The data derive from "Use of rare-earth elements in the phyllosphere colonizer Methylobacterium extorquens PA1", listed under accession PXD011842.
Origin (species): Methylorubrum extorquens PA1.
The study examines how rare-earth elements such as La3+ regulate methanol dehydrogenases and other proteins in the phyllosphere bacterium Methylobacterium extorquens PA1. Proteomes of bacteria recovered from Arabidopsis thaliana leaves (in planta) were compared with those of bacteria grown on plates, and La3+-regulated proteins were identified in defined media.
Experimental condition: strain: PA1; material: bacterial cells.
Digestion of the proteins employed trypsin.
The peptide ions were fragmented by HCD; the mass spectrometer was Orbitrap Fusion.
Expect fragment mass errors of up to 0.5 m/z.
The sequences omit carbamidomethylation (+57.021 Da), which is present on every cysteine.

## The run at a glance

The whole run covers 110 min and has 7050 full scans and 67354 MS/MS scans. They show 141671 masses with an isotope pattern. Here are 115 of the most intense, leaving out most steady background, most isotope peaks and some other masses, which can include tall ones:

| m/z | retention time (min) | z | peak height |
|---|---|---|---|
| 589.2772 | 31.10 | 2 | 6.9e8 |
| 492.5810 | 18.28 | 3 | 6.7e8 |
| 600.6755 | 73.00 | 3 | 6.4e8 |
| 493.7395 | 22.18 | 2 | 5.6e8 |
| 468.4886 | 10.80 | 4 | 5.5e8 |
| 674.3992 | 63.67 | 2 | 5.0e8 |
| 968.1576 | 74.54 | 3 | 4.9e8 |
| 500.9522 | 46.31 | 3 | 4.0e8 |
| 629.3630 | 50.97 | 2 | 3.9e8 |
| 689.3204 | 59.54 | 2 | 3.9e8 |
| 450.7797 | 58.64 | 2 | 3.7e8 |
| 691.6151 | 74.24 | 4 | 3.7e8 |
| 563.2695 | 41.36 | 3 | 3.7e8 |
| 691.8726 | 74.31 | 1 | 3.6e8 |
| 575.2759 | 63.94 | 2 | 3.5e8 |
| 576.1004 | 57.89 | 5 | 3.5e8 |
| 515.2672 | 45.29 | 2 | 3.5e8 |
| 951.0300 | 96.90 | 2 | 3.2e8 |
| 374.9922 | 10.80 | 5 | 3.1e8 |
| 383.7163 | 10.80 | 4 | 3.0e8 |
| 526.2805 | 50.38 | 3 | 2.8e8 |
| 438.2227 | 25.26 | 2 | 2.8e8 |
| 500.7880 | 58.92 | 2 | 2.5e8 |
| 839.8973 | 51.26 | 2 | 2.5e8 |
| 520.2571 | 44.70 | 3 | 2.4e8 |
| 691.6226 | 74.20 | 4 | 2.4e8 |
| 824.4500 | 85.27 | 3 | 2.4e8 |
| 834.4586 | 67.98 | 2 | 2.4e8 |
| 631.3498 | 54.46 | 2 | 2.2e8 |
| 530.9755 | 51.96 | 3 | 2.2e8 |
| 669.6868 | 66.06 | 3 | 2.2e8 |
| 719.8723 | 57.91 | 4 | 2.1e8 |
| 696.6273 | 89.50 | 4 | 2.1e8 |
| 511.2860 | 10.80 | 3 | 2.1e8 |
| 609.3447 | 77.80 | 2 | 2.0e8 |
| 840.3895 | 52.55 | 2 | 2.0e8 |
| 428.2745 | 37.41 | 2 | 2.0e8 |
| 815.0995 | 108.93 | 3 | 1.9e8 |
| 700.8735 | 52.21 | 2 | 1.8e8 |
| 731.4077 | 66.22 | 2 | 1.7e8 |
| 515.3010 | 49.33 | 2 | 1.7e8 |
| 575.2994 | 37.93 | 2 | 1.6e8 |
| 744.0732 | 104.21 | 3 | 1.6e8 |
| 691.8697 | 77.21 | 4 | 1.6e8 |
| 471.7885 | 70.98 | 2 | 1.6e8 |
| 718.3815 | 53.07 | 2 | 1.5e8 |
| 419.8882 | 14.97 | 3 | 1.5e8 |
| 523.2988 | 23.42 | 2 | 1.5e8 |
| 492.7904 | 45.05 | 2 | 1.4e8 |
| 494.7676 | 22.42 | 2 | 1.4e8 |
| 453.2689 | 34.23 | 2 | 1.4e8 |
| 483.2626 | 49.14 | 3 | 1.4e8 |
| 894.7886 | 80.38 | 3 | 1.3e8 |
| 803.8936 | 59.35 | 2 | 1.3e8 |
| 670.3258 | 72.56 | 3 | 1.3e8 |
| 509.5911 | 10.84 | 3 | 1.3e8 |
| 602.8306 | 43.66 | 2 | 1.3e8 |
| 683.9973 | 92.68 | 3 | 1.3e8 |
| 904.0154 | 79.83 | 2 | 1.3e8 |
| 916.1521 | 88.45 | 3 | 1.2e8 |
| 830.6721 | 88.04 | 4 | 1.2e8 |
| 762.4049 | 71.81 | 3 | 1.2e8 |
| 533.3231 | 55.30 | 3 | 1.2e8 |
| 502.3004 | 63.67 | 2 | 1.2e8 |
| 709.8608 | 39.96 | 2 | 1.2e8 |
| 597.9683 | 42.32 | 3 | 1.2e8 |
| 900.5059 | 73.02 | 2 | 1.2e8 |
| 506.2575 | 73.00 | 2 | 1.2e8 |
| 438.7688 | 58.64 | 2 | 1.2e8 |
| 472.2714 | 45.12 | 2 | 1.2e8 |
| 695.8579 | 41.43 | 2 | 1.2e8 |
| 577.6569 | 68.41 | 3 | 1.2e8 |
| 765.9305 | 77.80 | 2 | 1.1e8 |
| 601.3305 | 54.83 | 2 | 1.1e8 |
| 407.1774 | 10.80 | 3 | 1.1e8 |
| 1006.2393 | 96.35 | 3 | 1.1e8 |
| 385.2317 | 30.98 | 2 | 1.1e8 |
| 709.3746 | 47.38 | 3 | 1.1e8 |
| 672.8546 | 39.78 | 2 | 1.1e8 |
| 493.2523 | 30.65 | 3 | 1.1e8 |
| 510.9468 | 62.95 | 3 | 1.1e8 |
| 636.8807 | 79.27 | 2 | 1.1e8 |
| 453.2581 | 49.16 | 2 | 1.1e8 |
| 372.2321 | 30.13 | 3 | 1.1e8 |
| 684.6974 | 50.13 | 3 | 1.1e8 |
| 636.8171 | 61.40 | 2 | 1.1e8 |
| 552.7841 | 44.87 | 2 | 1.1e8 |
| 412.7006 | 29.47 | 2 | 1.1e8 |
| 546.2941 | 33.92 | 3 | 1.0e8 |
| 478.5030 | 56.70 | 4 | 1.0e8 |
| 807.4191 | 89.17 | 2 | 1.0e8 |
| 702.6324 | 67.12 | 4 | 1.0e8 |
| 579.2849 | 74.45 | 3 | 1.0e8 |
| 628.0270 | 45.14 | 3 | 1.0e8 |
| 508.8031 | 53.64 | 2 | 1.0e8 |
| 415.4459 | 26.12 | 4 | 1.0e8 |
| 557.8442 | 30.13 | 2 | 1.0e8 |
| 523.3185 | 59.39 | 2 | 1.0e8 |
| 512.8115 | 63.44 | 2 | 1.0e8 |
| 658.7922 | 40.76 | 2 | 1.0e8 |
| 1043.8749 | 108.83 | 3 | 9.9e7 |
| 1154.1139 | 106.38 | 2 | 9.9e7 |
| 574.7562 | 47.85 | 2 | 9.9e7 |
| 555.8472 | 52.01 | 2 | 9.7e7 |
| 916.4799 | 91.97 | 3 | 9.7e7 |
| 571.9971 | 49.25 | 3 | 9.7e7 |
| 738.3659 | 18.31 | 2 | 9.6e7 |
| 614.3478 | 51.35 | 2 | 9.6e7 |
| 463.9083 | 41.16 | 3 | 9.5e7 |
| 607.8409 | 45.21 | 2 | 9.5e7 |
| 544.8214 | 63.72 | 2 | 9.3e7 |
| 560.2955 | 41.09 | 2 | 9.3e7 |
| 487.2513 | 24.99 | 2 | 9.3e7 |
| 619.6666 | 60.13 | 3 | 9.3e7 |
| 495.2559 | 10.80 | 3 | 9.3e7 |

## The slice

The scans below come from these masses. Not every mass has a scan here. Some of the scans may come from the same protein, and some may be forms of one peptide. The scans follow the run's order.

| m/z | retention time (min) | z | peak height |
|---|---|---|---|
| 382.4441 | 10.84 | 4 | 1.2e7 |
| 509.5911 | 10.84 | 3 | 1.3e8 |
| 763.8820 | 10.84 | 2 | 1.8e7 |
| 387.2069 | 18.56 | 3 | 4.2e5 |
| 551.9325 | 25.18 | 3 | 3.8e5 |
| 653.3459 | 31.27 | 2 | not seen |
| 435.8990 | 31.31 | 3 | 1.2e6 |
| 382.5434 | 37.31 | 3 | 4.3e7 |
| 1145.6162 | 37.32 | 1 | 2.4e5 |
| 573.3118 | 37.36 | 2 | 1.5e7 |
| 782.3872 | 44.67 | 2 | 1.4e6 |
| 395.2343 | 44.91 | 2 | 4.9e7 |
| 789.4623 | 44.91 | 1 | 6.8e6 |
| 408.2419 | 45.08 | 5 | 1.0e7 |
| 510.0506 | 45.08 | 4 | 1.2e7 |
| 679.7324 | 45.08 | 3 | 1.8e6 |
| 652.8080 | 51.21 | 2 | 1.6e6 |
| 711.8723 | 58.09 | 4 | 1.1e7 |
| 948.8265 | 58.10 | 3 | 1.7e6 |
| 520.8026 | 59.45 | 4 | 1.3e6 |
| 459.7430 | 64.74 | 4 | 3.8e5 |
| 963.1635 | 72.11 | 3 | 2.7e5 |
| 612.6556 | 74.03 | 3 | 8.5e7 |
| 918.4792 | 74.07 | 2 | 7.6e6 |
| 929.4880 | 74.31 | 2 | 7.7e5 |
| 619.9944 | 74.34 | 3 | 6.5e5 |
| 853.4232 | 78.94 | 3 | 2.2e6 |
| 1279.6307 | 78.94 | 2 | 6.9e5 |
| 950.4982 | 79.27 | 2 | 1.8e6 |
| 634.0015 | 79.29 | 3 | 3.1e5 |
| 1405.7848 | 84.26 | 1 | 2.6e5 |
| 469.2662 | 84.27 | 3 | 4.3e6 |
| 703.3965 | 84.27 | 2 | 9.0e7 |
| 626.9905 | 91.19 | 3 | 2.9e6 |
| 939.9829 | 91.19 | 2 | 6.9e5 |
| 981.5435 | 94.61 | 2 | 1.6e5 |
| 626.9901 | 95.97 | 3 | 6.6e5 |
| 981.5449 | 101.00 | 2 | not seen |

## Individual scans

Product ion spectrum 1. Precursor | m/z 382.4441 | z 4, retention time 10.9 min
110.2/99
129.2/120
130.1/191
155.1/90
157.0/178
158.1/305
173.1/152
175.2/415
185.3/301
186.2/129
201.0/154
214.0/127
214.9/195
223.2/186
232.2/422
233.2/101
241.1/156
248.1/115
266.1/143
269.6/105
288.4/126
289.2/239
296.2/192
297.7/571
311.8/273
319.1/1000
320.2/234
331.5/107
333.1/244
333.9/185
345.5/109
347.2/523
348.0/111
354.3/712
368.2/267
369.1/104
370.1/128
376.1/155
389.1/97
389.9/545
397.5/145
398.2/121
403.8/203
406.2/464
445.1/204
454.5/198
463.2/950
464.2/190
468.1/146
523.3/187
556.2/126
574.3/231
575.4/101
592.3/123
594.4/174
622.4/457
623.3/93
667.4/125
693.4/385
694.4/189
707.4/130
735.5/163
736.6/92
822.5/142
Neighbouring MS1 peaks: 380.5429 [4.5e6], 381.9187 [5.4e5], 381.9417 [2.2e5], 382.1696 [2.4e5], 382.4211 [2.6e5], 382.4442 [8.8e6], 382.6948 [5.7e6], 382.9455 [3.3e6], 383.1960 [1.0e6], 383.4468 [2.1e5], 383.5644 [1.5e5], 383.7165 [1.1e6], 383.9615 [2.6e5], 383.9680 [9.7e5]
Peak annotations: 175.2 = y1+, 232.2 = y2+, 319.1 = y3+, 406.2 = y4+, 463.2 = y5+, 592.3 = y6+, 266.1 = b2+, 523.3 = b5+, 622.4 = b6+, 311.8 = b6++, 735.5 = b7+, 368.2 = b7++, 158.1 = y1-NH3+, 248.1 = b2-H2O+, 594.4 = a6+, 403.8 = b8++ or b12+++, 464.2 = y5+ isotope, 623.3 = b6+ isotope, 736.6 = b7+ isotope
Candidate: HKAGEVIAEEGSSGR, near certain

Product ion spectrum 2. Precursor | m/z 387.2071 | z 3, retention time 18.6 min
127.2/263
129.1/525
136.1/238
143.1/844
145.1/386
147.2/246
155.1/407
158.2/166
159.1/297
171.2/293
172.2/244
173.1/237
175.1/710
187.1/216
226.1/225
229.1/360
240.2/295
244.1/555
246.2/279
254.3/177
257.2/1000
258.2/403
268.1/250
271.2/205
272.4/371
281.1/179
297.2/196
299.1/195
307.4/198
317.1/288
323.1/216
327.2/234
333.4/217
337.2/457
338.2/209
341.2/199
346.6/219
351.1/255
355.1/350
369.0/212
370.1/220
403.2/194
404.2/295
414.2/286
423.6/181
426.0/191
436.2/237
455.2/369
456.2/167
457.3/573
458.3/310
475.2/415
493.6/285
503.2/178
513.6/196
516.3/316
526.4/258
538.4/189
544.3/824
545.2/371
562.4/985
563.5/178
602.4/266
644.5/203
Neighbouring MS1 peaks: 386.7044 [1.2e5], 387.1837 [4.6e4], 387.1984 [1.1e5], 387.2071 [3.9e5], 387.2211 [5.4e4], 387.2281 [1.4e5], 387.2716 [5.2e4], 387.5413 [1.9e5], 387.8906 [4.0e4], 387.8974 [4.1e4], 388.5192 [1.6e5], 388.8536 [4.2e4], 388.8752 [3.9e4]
Peak annotations: 175.1 = y1+, 246.2 = y2+, 317.1 = y3+, 404.2 = y4+, 475.2 = y5+, 562.4 = y6+, 145.1 = b2+, 299.1 = b4+, 493.6 = b12++, 563.5 = y6+ isotope
Candidate: SGPGLSVSASAAR, near certain

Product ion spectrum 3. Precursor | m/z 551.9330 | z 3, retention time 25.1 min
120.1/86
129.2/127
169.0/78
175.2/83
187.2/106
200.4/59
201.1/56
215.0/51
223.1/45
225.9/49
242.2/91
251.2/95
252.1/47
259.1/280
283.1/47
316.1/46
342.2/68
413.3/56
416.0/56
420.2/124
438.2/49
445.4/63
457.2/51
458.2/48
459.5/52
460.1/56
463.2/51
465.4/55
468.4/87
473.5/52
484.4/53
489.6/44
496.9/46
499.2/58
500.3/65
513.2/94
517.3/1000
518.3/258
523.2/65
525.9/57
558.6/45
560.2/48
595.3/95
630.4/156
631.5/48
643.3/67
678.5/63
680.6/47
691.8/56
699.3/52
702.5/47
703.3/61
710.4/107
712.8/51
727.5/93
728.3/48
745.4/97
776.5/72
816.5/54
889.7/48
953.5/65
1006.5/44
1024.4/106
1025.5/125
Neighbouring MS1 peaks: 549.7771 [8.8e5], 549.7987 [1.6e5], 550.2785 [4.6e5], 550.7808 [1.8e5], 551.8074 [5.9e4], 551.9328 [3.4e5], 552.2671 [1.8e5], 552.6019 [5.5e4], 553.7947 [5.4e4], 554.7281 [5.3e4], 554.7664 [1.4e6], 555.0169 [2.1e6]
Peak annotations: 175.2 = y1+, 517.3 = y5+, 259.1 = y5++, 630.4 = y6+, 816.5 = y8+, 702.5 = y14++, 251.2 = b2+, 595.3 = b6+, 710.4 = b7+, 953.5 = b9+, 1024.4 = b10+, 513.2 = b10++, 500.3 = y5-NH3+, 468.4 = b9-H2O++, 1006.5 = b10-H2O+, 518.3 = y5+ isotope, 631.5 = y6+ isotope
Candidate: HLTEGGDQDALPASSR, near certain

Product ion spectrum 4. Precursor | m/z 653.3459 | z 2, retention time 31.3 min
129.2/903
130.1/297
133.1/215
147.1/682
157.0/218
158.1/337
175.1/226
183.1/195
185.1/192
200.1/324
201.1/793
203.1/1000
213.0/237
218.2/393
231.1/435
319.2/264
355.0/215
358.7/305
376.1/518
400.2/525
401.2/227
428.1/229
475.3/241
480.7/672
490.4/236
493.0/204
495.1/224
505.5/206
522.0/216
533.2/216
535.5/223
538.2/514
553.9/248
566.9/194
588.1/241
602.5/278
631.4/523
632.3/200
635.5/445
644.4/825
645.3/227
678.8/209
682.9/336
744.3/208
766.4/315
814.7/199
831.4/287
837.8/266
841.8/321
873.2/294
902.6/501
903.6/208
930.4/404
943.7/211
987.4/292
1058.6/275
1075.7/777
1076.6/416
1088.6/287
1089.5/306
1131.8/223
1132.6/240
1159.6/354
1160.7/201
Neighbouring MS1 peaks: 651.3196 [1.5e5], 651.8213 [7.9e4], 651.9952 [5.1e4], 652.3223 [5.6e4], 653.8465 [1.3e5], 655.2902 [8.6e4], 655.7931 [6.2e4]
Peak annotations: 147.1 = y1+, 218.2 = y2+, 319.2 = y3+, 376.1 = y4+, 475.3 = y5+, 744.3 = y7+, 480.7 = y9++, 1075.7 = y10+, 538.2 = y10++, 231.1 = b2+, 831.4 = b7+, 930.4 = b8+, 987.4 = b9+, 1088.6 = b10+, 1159.6 = b11+, 129.2 = y1-H2O+, 200.1 = y2-H2O+, 1058.6 = y10-NH3+, 213.0 = b2-H2O+, 203.1 = a2+, 588.1 = y11++ or y6+, 644.4 = prec-H2O++, 1076.6 = y10+ isotope, 1160.7 = b11+ isotope
Candidate: MVDTDRIVGTAK, near certain

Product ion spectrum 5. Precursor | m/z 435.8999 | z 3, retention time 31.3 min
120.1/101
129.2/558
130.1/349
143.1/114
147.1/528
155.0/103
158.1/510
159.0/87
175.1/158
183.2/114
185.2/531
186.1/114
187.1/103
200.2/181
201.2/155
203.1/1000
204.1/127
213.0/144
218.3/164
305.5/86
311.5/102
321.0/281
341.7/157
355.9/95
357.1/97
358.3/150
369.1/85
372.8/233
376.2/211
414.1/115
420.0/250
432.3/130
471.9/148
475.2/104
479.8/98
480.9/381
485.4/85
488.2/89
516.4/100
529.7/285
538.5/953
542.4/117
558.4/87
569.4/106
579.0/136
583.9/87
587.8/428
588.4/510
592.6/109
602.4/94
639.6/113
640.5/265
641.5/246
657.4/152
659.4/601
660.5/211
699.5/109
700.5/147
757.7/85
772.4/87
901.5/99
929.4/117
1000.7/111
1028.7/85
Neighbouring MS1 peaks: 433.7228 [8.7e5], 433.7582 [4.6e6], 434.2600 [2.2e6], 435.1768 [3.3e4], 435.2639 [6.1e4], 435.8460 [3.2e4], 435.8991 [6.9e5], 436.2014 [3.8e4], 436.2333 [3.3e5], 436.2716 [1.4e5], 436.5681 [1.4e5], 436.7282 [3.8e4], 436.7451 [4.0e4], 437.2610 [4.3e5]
Same neutral mass as scan 4, in a different charge state and at about the same time. Recurring here: scan 4's y1+, y2+, y4+, y5+, y9++ and y10++.
Peak annotations: 147.1 = y1+, 218.3 = y2+, 376.2 = y4+, 475.2 = y5+, 588.4 = y6+, 372.8 = y7++, 480.9 = y9++, 321.0 = y9+++, 538.5 = y10++, 587.8 = y11++, 129.2 = y1-H2O+, 200.2 = y2-H2O+, 358.3 = y4-H2O+, 485.4 = b9-H2O++, 203.1 = a2+
Candidate: MVDTDRIVGTAK, near certain

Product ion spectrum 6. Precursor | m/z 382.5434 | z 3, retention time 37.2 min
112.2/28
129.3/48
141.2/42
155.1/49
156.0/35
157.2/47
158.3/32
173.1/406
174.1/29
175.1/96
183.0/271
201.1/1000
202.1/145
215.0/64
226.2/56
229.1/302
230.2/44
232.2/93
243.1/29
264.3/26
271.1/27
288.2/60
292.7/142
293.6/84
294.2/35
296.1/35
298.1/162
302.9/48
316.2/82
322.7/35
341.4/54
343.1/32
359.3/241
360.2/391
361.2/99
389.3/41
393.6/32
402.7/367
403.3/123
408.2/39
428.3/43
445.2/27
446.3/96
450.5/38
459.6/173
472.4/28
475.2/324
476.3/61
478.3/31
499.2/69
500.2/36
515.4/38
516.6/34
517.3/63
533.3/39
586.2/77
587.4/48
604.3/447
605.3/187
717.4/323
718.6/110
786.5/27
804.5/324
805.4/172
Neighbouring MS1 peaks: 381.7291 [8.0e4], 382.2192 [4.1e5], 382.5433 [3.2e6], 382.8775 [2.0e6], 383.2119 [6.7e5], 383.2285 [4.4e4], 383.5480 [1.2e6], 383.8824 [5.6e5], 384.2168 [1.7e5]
Peak annotations: 175.1 = y1+, 232.2 = y2+, 360.2 = y3+, 475.2 = y4+, 604.3 = y5+, 302.9 = y5++, 717.4 = y6+, 359.3 = y6++, 804.5 = y7+, 402.7 = y7++, 459.6 = y8++, 229.1 = b2+, 201.1 = a2+, 361.2 = y3+ isotope, 476.3 = y4+ isotope, 605.3 = y5+ isotope, 718.6 = y6+ isotope, 805.4 = y7+ isotope
Candidate: IDLSLEDKGR, near certain

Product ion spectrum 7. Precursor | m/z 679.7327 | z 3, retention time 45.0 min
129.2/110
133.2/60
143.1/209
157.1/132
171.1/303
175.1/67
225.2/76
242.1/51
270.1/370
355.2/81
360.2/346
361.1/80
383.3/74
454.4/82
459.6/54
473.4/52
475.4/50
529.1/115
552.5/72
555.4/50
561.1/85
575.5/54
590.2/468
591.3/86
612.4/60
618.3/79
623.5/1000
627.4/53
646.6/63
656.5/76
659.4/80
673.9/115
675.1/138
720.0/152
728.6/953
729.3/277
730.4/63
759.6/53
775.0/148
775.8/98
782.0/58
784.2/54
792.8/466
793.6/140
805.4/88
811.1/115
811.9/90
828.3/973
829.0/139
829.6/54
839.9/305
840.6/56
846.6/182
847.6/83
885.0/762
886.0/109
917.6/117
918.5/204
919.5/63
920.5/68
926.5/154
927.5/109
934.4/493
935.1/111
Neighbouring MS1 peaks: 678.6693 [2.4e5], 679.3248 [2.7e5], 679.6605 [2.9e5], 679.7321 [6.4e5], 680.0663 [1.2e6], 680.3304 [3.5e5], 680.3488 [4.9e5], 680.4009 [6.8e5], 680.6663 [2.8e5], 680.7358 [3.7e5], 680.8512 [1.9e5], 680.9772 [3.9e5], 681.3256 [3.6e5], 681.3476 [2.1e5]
Against scan 6, the neutral mass is about 891.57 Da heavier. The peaks in common include scan 6's y1+, y3+ and y4+.
Peak annotations: 175.1 = y1+, 360.2 = y3+, 475.4 = y4+, 917.6 = y8+, 728.6 = y13++, 792.8 = y14++, 828.3 = y15++, 590.2 = y16+++, 934.4 = y17++, 623.5 = y17+++, 171.1 = b2+, 270.1 = b3+, 383.3 = b4+, 454.4 = b5+, 561.1 = b11++, 782.0 = b15++, 839.9 = b16++, 157.1 = y1-H2O+, 143.1 = a2+, 242.1 = a3+, 355.2 = a4+, 673.9 = prec-H2O+++, 361.1 = y3+ isotope
Candidate: AVVLAKPGRIDLSLEDKGR, near certain

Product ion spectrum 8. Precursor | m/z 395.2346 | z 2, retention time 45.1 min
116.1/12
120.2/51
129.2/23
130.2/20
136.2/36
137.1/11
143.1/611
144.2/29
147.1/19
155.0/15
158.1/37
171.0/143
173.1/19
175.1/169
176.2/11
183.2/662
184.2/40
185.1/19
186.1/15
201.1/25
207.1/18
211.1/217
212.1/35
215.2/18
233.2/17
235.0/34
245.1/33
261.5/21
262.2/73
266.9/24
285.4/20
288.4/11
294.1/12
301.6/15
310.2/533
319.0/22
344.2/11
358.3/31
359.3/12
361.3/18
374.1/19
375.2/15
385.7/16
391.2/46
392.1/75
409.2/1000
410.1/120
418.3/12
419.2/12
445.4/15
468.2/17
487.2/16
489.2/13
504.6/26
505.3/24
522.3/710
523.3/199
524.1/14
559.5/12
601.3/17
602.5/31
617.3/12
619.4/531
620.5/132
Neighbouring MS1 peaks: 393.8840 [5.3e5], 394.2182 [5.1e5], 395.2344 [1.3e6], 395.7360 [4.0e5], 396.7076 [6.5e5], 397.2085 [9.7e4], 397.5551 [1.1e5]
Peak annotations: 175.1 = y1+, 262.2 = y2+, 409.2 = y3+, 522.3 = y4+, 619.4 = y5+, 310.2 = y5++, 171.0 = b2+, 158.1 = y1-NH3+, 245.1 = y2-NH3+, 391.2 = y3-H2O+, 505.3 = y4-NH3+, 143.1 = a2+, 120.2 = immonium F, 410.1 = y3+ isotope, 523.3 = y4+ isotope, 620.5 = y5+ isotope
Candidate: AVPLFSR, near certain

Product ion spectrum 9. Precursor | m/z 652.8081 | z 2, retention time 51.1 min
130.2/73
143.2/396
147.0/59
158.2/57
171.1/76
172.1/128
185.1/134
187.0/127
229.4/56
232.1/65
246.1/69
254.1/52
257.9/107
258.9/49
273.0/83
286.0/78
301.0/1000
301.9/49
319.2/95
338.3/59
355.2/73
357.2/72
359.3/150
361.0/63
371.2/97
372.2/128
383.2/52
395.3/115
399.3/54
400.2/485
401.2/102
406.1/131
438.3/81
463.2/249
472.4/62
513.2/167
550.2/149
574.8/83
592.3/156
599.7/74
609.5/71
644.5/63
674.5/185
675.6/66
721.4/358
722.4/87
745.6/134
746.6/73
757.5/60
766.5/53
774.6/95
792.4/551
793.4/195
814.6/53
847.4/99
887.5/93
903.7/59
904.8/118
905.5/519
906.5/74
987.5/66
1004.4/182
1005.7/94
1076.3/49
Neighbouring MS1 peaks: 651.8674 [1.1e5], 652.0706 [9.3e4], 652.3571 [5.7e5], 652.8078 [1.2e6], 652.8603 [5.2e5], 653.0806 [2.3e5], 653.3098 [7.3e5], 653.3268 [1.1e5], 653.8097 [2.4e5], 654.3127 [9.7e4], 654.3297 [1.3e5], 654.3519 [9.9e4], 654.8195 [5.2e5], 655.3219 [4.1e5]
Relative to scan 1, the neutral mass is about 222.15 Da lighter. The peaks in common include that scan's y2+, y3+, y4+, y5+ and y6+. Shifted by that mass: scan 1's b5+ to 301.0 (b3+ here), b6+ to 400.2 (b4+ here), b7+ to 513.2 (b5+ here).
Peak annotations: 232.1 = y2+, 319.2 = y3+, 406.1 = y4+, 463.2 = y5+, 592.3 = y6+, 721.4 = y7+, 792.4 = y8+, 905.5 = y9+, 1004.4 = y10+, 172.1 = b2+, 301.0 = b3+, 400.2 = b4+, 513.2 = b5+, 158.2 = y1-NH3+, 887.5 = y9-H2O+, 987.5 = y10-NH3+, 273.0 = a3+, 372.2 = a4+, 401.2 = b4+ isotope, 722.4 = y7+ isotope, 793.4 = y8+ isotope, 906.5 = y9+ isotope
Candidate: (carb)-AGEVIAEEGSSGR, very likely

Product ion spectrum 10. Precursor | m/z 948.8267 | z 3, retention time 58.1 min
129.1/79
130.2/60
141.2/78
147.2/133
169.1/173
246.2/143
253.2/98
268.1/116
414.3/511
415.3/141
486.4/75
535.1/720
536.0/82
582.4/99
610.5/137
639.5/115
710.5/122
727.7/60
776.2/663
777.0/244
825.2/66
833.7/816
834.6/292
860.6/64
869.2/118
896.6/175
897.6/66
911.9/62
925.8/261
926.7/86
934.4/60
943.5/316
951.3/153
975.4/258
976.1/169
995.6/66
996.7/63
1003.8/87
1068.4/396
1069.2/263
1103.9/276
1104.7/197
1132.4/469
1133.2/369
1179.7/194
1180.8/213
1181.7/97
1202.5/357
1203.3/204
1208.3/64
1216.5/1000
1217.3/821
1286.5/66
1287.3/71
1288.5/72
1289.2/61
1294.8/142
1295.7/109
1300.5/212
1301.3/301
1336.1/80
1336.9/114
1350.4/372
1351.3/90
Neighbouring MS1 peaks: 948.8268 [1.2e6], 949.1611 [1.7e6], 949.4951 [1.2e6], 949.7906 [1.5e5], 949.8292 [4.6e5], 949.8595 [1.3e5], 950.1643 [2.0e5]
Peak annotations: 147.2 = y1+, 246.2 = y2+, 414.3 = y4+, 582.4 = y6+, 710.5 = y8+, 995.6 = y11+, 1179.7 = y13+, 1294.8 = y14+, 1288.5 = y26++, 535.1 = b10++, 776.2 = b14++, 833.7 = b15++, 869.2 = b16++, 925.8 = b17++, 1003.8 = b19++, 1068.4 = b20++, 1132.4 = b22++, 1180.8 = b23++, 1216.5 = b24++, 1300.5 = b26++, 129.1 = y1-H2O+, 253.2 = b2-NH3+, 639.5 = y7+ or b6+, 896.6 = b8+ or y10+, 975.4 = b18++ or y20++, 1103.9 = y22++ or b21++, 415.3 = y4+ isotope, 1295.7 = y14+ isotope
Candidate: LRQGLATRGDYFGDDALVGEAGPAPAVK, near certain

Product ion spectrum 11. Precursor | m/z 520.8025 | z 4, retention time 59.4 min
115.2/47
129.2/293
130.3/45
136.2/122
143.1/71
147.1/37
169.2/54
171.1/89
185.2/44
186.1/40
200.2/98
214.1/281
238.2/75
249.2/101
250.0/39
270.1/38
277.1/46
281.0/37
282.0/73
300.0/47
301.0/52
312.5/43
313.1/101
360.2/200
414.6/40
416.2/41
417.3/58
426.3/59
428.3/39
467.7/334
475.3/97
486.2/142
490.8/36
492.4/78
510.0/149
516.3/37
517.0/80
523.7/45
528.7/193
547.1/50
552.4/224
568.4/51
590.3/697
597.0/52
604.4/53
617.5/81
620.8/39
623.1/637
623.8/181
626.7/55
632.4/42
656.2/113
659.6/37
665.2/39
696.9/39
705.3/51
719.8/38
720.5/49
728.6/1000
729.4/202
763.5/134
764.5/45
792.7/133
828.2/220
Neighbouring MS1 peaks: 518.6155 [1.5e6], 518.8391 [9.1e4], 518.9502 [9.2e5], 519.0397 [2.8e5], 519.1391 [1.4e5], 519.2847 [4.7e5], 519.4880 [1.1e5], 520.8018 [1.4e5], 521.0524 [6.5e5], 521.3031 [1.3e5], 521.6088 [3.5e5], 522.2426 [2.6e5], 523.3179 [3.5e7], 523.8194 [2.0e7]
Compared with scan 7, this peptide measures about 43.00 Da heavier. Recurring here: scan 7's y3+, y4+, y13++, y14++, y15++, y16+++ and y17+++. Moved by the same mass: that scan's b2+ to 214.1, b3+ to 313.1, b4+ to 426.3.
Peak annotations: 360.2 = y3+, 475.3 = y4+, 604.4 = y5+, 517.0 = y9++, 728.6 = y13++, 486.2 = y13+++, 792.7 = y14++, 528.7 = y14+++, 828.2 = y15++, 552.4 = y15+++, 590.3 = y16+++, 623.1 = y17+++, 656.2 = y18+++, 115.2 = b1+, 214.1 = b2+, 313.1 = b3+, 426.3 = b4+, 249.2 = b5++
Candidate: (carb)-AVVLAKPGRIDLSLEDKGR, likely

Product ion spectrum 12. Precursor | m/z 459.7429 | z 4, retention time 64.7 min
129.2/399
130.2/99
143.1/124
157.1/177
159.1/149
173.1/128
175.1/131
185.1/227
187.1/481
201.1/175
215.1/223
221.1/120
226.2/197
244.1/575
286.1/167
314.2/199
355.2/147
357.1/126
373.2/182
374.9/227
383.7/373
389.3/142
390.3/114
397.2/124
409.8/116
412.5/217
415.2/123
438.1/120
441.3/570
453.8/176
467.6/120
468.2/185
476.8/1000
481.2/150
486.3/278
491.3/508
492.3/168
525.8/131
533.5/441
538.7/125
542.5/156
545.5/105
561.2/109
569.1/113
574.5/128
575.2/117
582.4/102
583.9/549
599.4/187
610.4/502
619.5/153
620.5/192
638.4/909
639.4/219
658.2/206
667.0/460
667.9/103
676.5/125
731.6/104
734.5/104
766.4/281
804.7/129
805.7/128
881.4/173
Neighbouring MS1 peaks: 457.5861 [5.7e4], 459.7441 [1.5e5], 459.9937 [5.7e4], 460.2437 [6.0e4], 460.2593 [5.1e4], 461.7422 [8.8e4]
Peak annotations: 175.1 = y1+, 390.3 = y3+, 491.3 = y4+, 638.4 = y5+, 766.4 = y6+, 881.4 = y7+, 441.3 = y7++, 476.8 = y8++, 533.5 = y9++, 583.9 = y10++, 619.5 = y11++, 286.1 = b3+, 357.1 = b4+, 486.3 = b5+, 599.4 = b6+, 492.3 = y4+ isotope, 639.4 = y5+ isotope
Candidate: LGDAELATLADKFTQSR, near certain

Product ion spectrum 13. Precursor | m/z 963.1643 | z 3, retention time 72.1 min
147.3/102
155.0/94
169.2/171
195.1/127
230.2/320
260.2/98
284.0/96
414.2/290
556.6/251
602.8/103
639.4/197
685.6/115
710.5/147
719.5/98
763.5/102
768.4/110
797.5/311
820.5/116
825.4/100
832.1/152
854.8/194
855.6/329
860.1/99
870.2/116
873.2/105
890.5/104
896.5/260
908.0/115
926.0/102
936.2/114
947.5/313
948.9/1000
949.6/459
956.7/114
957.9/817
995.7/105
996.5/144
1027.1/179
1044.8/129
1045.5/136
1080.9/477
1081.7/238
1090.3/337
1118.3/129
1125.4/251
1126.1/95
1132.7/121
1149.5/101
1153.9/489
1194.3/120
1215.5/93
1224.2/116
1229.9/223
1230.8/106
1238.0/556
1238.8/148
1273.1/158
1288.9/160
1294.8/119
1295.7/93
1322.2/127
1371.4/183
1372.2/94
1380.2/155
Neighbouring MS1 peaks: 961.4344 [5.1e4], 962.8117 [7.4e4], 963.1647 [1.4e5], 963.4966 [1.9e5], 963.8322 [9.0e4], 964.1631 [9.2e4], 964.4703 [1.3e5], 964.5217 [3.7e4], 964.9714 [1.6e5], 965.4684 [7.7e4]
Peak annotations: -
Candidate: unidentified

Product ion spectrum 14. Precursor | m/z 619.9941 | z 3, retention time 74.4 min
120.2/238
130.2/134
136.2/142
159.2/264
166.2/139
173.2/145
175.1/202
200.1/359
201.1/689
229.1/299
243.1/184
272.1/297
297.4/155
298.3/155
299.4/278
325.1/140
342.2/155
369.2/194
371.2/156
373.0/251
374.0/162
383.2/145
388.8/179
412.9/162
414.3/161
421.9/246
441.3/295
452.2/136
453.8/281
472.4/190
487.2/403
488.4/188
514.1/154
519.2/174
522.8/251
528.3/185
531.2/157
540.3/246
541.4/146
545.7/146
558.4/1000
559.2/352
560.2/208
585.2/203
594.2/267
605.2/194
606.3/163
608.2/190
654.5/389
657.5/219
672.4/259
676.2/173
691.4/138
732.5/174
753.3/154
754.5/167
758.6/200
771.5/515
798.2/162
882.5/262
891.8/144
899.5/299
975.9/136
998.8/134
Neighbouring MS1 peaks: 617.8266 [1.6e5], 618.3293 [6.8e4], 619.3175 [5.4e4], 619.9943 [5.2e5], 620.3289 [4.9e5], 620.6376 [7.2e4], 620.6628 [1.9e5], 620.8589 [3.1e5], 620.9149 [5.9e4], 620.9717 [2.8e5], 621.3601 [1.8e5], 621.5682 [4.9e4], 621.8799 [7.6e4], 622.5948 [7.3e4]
Peak annotations: 175.1 = y1+, 272.1 = y2+, 487.2 = y4+, 558.4 = y5+, 657.5 = y6+, 771.5 = y7+, 899.5 = y8+, 594.2 = y11++, 229.1 = b2+, 472.4 = b5+, 672.4 = b7+, 540.3 = y5-H2O+, 383.2 = b4-H2O+, 421.9 = b9-H2O++, 201.1 = a2+, 559.2 = y5+ isotope
Candidate: N(deam)LATATVTSVQNVANTPR, near certain

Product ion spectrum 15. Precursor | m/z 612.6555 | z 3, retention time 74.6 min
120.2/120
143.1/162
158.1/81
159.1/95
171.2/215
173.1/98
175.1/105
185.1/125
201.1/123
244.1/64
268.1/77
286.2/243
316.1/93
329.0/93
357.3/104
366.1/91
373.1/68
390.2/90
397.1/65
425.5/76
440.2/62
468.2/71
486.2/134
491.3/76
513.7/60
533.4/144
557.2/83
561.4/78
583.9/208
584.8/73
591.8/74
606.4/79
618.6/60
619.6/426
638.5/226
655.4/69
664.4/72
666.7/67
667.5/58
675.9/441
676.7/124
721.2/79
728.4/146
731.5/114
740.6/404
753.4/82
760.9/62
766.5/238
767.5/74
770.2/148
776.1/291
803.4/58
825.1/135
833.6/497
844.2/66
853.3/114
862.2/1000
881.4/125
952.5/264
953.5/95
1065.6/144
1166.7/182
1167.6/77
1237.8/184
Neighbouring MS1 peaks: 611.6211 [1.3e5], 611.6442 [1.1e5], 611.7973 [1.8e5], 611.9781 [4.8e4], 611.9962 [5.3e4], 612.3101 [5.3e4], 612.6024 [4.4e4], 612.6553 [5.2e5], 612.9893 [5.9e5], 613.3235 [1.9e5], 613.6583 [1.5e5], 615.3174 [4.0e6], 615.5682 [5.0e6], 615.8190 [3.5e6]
The same neutral mass as scan 12, at another charge, but 10 min later. Recurring here: scan 12's y1+, y3+, y4+, y6+, y7+, y9++, y10++ and y11++.
Peak annotations: 175.1 = y1+, 390.2 = y3+, 491.3 = y4+, 766.5 = y6+, 881.4 = y7+, 952.5 = y8+, 1065.6 = y9+, 533.4 = y9++, 1166.7 = y10+, 583.9 = y10++, 1237.8 = y11+, 619.6 = y11++, 675.9 = y12++, 740.6 = y13++, 776.1 = y14++, 833.6 = y15++, 862.2 = y16++, 171.2 = b2+, 286.2 = b3+, 357.3 = b4+, 486.2 = b5+, 158.1 = y1-NH3+, 731.5 = y13-H2O++, 268.1 = b3-H2O+, 753.4 = b8-H2O+, 664.4 = b13-H2O++, 143.1 = a2+, 120.2 = immonium F, 767.5 = y6+ isotope, 953.5 = y8+ isotope, 1167.6 = y10+ isotope
Candidate: LGDAELATLADKFTQSR, near certain

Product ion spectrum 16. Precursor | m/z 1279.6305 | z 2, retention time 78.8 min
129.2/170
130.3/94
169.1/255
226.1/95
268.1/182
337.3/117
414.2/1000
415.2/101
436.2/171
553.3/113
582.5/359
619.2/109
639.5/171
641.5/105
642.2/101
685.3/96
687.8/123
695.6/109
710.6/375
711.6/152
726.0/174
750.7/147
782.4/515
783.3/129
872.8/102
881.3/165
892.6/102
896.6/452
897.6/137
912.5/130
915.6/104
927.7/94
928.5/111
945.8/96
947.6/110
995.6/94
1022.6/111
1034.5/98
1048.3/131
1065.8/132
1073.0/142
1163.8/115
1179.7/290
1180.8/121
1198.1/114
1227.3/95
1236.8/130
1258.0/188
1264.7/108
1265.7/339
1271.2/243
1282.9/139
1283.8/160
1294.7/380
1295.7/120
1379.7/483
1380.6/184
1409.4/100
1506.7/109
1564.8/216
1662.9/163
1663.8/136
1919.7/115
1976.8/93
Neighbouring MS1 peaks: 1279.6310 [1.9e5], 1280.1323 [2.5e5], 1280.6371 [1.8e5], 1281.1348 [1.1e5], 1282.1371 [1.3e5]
Relative to scan 10, the neutral mass is about 286.21 Da lighter. The peaks in common include that scan's y4+, y6+, y8+, y11+, y13+ and y14+. Moved by the same mass, divided by the ion's charge: scan 10's b16++ to 726.0 (b14++ here).
Peak annotations: 414.2 = y4+, 582.5 = y6+, 639.5 = y7+, 710.6 = y8+, 896.6 = y10+, 995.6 = y11+, 1179.7 = y13+, 1294.7 = y14+, 169.1 = b2+, 782.4 = b8+, 1264.7 = b12+, 1379.7 = b13+, 726.0 = b14++, 1662.9 = b16+, 129.2 = y1-H2O+, 436.2 = b5-H2O+, 928.5 = b9-NH3+, 415.2 = y4+ isotope, 711.6 = y8+ isotope, 783.3 = b8+ isotope, 897.6 = y10+ isotope, 1180.8 = y13+ isotope, 1295.7 = y14+ isotope, 1380.6 = b13+ isotope, 1663.8 = b16+ isotope
Candidate: (pyro)-QGLATRGDYFGDDALVGEAGPAPAVK, near certain

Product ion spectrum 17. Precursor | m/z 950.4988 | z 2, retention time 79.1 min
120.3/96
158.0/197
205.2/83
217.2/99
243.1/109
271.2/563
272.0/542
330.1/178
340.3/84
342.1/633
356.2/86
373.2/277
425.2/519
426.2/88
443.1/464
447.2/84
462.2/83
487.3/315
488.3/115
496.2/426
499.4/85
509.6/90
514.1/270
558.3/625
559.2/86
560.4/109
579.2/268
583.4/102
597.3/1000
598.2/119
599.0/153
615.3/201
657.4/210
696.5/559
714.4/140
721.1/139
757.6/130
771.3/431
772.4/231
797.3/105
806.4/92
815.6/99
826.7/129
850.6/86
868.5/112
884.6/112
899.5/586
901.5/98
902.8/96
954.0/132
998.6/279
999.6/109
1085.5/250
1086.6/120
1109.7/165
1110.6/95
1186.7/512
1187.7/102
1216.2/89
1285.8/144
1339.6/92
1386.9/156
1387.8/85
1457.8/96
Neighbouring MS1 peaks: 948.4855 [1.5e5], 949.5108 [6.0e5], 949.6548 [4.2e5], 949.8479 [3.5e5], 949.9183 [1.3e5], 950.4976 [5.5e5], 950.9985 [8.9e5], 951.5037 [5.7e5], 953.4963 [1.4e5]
Compared with scan 14, this peptide measures about 42.02 Da heavier. Shared peaks include that scan's y4+, y5+, y6+, y7+ and y8+. Shifted by that mass: that scan's b2+ to 271.2, b5+ to 514.1, b7+ to 714.4.
Peak annotations: 373.2 = y3+, 487.3 = y4+, 558.3 = y5+, 657.4 = y6+, 771.3 = y7+, 899.5 = y8+, 998.6 = y9+, 1085.5 = y10+, 1186.7 = y11+, 1285.8 = y12+, 1386.9 = y13+, 1457.8 = y14+, 158.0 = b1+, 271.2 = b2+, 342.1 = b3+, 443.1 = b4+, 514.1 = b5+, 615.3 = b6+, 714.4 = b7+, 356.2 = y3-NH3+, 425.2 = b4-H2O+, 496.2 = b5-H2O+, 597.3 = b6-H2O+, 696.5 = b7-H2O+, 797.3 = b8-H2O+, 243.1 = a2+, 815.6 = b8+ or y16++, 488.3 = y4+ isotope, 559.2 = y5+ isotope, 772.4 = y7+ isotope, 999.6 = y9+ isotope, 1086.6 = y10+ isotope, 1187.7 = y11+ isotope, 1387.8 = y13+ isotope
Candidate: (carb)-NLATATVTSVQNVANTPR, very likely

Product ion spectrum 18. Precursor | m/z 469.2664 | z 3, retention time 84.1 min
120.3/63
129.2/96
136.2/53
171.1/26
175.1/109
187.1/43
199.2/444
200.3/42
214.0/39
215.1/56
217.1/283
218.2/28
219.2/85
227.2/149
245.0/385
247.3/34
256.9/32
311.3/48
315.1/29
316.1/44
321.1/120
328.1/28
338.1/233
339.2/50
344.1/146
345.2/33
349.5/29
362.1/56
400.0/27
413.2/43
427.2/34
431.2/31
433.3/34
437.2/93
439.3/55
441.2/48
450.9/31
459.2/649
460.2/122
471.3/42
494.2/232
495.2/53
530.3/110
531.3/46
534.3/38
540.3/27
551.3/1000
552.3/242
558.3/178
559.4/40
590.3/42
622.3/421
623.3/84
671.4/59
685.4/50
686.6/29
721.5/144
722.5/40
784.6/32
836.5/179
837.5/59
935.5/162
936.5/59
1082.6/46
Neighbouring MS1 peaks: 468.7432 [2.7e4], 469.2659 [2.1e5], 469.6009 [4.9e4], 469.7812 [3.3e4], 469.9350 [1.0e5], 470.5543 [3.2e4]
Peak annotations: 175.1 = y1+, 338.1 = y2+, 437.2 = y3+, 219.2 = y3++, 494.2 = y4+, 551.3 = y5+, 622.3 = y6+, 721.5 = y7+, 836.5 = y8+, 935.5 = y9+, 1082.6 = y10+, 590.3 = y11++, 227.2 = b2+, 471.3 = b4+, 685.4 = b6+, 321.1 = y2-NH3+, 459.2 = y9-H2O++, 199.2 = a2+, 136.2 = immonium Y, 495.2 = y4+ isotope, 552.3 = y5+ isotope, 623.3 = y6+ isotope, 686.6 = b6+ isotope, 722.5 = y7+ isotope, 936.5 = y9+ isotope
Candidate: LLPFVDVAGGVYR, near certain

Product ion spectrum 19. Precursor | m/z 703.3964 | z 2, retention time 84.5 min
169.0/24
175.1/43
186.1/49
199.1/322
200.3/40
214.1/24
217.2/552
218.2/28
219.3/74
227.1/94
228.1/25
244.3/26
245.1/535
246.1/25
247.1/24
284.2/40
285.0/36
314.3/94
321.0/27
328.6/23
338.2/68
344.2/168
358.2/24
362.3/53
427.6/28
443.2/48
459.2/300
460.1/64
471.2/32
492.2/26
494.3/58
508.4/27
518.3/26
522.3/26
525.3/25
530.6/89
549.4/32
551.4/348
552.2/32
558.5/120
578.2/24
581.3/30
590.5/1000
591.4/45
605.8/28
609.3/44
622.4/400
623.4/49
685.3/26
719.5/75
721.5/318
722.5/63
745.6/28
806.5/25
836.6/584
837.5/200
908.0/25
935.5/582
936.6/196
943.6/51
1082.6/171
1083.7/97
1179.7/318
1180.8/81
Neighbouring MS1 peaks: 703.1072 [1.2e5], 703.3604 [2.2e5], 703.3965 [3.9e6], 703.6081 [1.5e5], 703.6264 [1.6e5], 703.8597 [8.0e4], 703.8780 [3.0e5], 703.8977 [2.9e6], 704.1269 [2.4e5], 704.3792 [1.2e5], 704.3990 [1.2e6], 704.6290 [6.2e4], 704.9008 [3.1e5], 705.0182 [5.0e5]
Same neutral mass as scan 18, in a different charge state and at about the same time. The peaks in common include that scan's y4+, y5+, y6+, y7+, y8+, y9+, y10+ and y11++.
Peak annotations: 175.1 = y1+, 338.2 = y2+, 494.3 = y4+, 551.4 = y5+, 622.4 = y6+, 721.5 = y7+, 836.6 = y8+, 935.5 = y9+, 1082.6 = y10+, 1179.7 = y11+, 590.5 = y11++, 227.1 = b2+, 685.3 = b6+, 459.2 = y9-H2O++, 199.1 = a2+, 552.2 = y5+ isotope, 623.4 = y6+ isotope, 722.5 = y7+ isotope, 837.5 = y8+ isotope, 936.6 = y9+ isotope, 1083.7 = y10+ isotope, 1180.8 = y11+ isotope
Candidate: LLPFVDVAGGVYR, near certain

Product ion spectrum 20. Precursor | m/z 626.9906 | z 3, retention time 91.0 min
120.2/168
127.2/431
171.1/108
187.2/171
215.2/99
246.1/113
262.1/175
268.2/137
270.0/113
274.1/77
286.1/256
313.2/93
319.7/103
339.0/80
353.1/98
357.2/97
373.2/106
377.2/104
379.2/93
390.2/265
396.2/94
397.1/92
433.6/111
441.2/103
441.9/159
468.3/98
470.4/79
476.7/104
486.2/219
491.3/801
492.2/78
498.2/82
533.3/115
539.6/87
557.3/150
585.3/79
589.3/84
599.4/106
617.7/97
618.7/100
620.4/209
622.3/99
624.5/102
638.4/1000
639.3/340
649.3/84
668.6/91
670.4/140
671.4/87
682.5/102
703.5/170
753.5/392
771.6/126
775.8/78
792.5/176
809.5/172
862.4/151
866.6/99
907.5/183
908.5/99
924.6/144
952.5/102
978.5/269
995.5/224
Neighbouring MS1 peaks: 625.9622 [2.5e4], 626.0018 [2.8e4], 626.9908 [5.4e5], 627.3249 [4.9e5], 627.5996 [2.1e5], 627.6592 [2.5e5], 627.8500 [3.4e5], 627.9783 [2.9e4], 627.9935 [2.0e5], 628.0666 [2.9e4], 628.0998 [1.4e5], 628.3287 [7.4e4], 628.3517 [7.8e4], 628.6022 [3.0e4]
Against scan 15, this peptide measures about 43.01 Da heavier. Recurring here: that scan's b2+, b3+, b4+, b5+, y3+ and y4+. Moved by the same mass: that scan's y6+ to 809.5, y7+ to 924.6, y8+ to 995.5.
Peak annotations: 262.1 = y2+, 390.2 = y3+, 491.3 = y4+, 638.4 = y5+, 319.7 = y5++, 809.5 = y6+, 924.6 = y7+, 995.5 = y8+, 498.2 = y8++, 171.1 = b2+, 286.1 = b3+, 357.2 = b4+, 486.2 = b5+, 599.4 = b6+, 670.4 = b7+, 373.2 = y3-NH3+, 620.4 = y5-H2O+, 907.5 = y7-NH3+, 978.5 = y8-NH3+, 268.2 = b3-H2O+, 377.2 = b8-H2O++, 120.2 = immonium F, 492.2 = y4+ isotope, 639.3 = y5+ isotope, 908.5 = y7-NH3+ isotope
Candidate: LGDAELATLADK(carb)FTQSR, very likely

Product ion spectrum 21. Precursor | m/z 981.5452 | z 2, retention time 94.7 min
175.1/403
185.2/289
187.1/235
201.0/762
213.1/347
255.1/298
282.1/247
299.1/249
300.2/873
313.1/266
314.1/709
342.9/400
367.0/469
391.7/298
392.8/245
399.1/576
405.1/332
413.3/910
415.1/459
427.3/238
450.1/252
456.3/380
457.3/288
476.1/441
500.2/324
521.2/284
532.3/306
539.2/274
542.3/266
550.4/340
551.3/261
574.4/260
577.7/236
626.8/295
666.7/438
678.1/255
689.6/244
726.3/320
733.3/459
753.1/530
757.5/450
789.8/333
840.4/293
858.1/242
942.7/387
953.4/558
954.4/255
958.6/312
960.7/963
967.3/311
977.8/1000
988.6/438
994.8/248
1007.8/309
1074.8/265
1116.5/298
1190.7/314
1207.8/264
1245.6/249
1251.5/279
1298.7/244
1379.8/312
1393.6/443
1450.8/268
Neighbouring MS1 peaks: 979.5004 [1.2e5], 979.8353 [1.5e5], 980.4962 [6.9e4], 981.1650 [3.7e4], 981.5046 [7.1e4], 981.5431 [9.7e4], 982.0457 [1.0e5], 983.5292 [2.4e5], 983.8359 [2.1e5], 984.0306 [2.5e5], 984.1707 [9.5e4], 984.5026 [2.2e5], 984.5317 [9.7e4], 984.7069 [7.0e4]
Peak annotations: 1007.8 = y9+, 1207.8 = y11+, 1379.8 = y13+, 1450.8 = y14+, 726.3 = y14++, 201.0 = b2+, 300.2 = b3+, 413.3 = b4+, 1298.7 = b13+, 282.1 = b3-H2O+
Candidate: SLVIVADGTVELTLSGPYK, likely

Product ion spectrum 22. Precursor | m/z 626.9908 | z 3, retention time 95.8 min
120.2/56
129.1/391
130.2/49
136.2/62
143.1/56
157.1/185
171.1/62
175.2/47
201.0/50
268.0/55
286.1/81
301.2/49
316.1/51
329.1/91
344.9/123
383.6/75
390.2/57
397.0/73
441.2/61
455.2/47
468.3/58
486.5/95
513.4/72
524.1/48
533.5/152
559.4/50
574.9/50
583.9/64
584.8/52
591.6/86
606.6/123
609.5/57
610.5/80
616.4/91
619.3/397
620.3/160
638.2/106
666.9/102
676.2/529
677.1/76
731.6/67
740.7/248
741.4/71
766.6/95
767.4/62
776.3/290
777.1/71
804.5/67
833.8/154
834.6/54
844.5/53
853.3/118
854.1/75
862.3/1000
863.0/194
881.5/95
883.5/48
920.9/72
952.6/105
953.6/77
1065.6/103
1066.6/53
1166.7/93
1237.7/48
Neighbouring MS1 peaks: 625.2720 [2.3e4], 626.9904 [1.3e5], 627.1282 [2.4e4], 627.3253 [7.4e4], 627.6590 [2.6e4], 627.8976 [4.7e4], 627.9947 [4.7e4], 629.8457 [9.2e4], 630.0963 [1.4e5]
Against scan 15, the neutral mass is about 43.01 Da heavier. Shared peaks include scan 15's y10++, y11+, y11++, y12++, y13++, y14++, y15++ and y16++. Shifted by that mass: that scan's b3+ to 329.1.
Peak annotations: 175.2 = y1+, 390.2 = y3+, 638.2 = y5+, 766.6 = y6+, 881.5 = y7+, 441.2 = y7++, 952.6 = y8+, 1065.6 = y9+, 533.5 = y9++, 1166.7 = y10+, 583.9 = y10++, 1237.7 = y11+, 619.3 = y11++, 676.2 = y12++, 740.7 = y13++, 776.3 = y14++, 833.8 = y15++, 862.3 = y16++, 157.1 = b1+, 329.1 = b3+, 610.5 = y11-H2O++, 666.9 = y12-H2O++, 129.1 = a1+, 301.2 = a3+, 853.3 = b16++ or y16-H2O++, 120.2 = immonium F, 953.6 = y8+ isotope, 1066.6 = y9+ isotope
Candidate: (carb)-LGDAELATLADKFTQSR, likely

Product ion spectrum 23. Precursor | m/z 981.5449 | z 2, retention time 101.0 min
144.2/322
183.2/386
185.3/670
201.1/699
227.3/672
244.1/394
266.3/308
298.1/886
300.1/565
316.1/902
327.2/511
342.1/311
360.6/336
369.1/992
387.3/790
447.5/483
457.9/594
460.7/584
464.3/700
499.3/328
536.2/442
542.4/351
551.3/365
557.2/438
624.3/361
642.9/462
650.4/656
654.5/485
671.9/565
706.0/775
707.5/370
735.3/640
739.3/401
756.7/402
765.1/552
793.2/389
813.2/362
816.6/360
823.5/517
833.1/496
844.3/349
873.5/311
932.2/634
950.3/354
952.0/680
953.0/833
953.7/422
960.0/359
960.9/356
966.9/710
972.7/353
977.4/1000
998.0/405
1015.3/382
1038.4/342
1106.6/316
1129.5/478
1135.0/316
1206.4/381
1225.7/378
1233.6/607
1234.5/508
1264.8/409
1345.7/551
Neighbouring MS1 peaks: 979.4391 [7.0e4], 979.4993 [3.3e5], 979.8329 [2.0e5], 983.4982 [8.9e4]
Peak annotations: 464.3 = y4+, 551.3 = y5+, 1106.6 = y10+, 1264.8 = y12+, 201.1 = b2+, 300.1 = b3+, 183.2 = b2-H2O+, 972.7 = prec-H2O++
Candidate: SLVIVADGTVELTLSGPYK, likely

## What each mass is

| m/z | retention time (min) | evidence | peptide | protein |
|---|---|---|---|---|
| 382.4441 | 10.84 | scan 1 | HKAGEVIAEEGSSGR | eshA |
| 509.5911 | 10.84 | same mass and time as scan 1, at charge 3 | HKAGEVIAEEGSSGR | eshA |
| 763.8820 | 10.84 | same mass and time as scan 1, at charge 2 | HKAGEVIAEEGSSGR | eshA |
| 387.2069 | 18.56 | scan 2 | SGPGLSVSASAAR | eshA |
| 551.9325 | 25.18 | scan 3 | HLTEGGDQDALPASSR | GSCFA domain protein (B7KQF4) |
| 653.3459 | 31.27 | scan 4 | MVDTDRIVGTAK | CsbD-like domain-containing protein (A0A1S1P3S1) |
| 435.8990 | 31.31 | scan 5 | MVDTDRIVGTAK | CsbD-like domain-containing protein (A0A1S1P3S1) |
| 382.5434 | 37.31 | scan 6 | IDLSLEDKGR | eshA |
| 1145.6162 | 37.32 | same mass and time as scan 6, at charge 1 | IDLSLEDKGR | eshA |
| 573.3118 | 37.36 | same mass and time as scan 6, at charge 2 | IDLSLEDKGR | eshA |
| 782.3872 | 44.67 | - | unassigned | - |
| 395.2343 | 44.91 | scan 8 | AVPLFSR | eshA |
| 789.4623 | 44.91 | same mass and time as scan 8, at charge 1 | AVPLFSR | eshA |
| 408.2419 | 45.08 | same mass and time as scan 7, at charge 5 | AVVLAKPGRIDLSLEDKGR | eshA |
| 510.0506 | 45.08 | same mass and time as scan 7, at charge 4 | AVVLAKPGRIDLSLEDKGR | eshA |
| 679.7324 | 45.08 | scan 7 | AVVLAKPGRIDLSLEDKGR | eshA |
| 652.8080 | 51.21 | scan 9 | (carb)-AGEVIAEEGSSGR | eshA |
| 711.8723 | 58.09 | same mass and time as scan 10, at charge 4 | LRQGLATRGDYFGDDALVGEAGPAPAVK | eshA |
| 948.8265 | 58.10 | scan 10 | LRQGLATRGDYFGDDALVGEAGPAPAVK | eshA |
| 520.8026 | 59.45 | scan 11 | (carb)-AVVLAKPGRIDLSLEDKGR (uncertain) | eshA, if the peptide is right |
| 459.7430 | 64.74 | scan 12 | LGDAELATLADKFTQSR | eshA |
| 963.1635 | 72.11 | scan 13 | unassigned | - |
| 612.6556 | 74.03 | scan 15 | LGDAELATLADKFTQSR | eshA |
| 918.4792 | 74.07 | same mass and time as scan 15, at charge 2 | LGDAELATLADKFTQSR | eshA |
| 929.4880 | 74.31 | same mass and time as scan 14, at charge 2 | N(deam)LATATVTSVQNVANTPR | eshA |
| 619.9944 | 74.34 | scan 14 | N(deam)LATATVTSVQNVANTPR | eshA |
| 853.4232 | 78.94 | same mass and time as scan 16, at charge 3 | (pyro)-QGLATRGDYFGDDALVGEAGPAPAVK | eshA |
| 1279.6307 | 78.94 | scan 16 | (pyro)-QGLATRGDYFGDDALVGEAGPAPAVK | eshA |
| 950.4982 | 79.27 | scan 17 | (carb)-NLATATVTSVQNVANTPR | eshA |
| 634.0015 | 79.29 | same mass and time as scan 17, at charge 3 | (carb)-NLATATVTSVQNVANTPR | eshA |
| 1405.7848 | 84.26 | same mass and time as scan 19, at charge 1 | LLPFVDVAGGVYR | eshA |
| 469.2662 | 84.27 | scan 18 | LLPFVDVAGGVYR | eshA |
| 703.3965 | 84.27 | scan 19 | LLPFVDVAGGVYR | eshA |
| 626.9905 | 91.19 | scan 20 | LGDAELATLADK(carb)FTQSR | eshA |
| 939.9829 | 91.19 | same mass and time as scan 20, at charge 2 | LGDAELATLADK(carb)FTQSR | eshA |
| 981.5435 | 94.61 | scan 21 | SLVIVADGTVELTLSGPYK (uncertain) | eshA, if the peptide is right |
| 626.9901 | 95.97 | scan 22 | (carb)-LGDAELATLADKFTQSR (uncertain) | eshA, if the peptide is right |
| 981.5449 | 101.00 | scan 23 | SLVIVADGTVELTLSGPYK (uncertain) | eshA, if the peptide is right |

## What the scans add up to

- Scans 1, 2, 6, 7, 8, 9, 10, 12, 14, 15, 16, 17, 18, 19 and 20: 11 peptides of Cyclic nucleotide-binding domain-containing protein (eshA, A0A1P8QJB3, Methylorubrum extorquens). These scans cover residues 2-32, 37-49, 54-72, 81-119 and 141-168 of its 463 residues. Scans 11, 21, 22 and 23 may belong here too.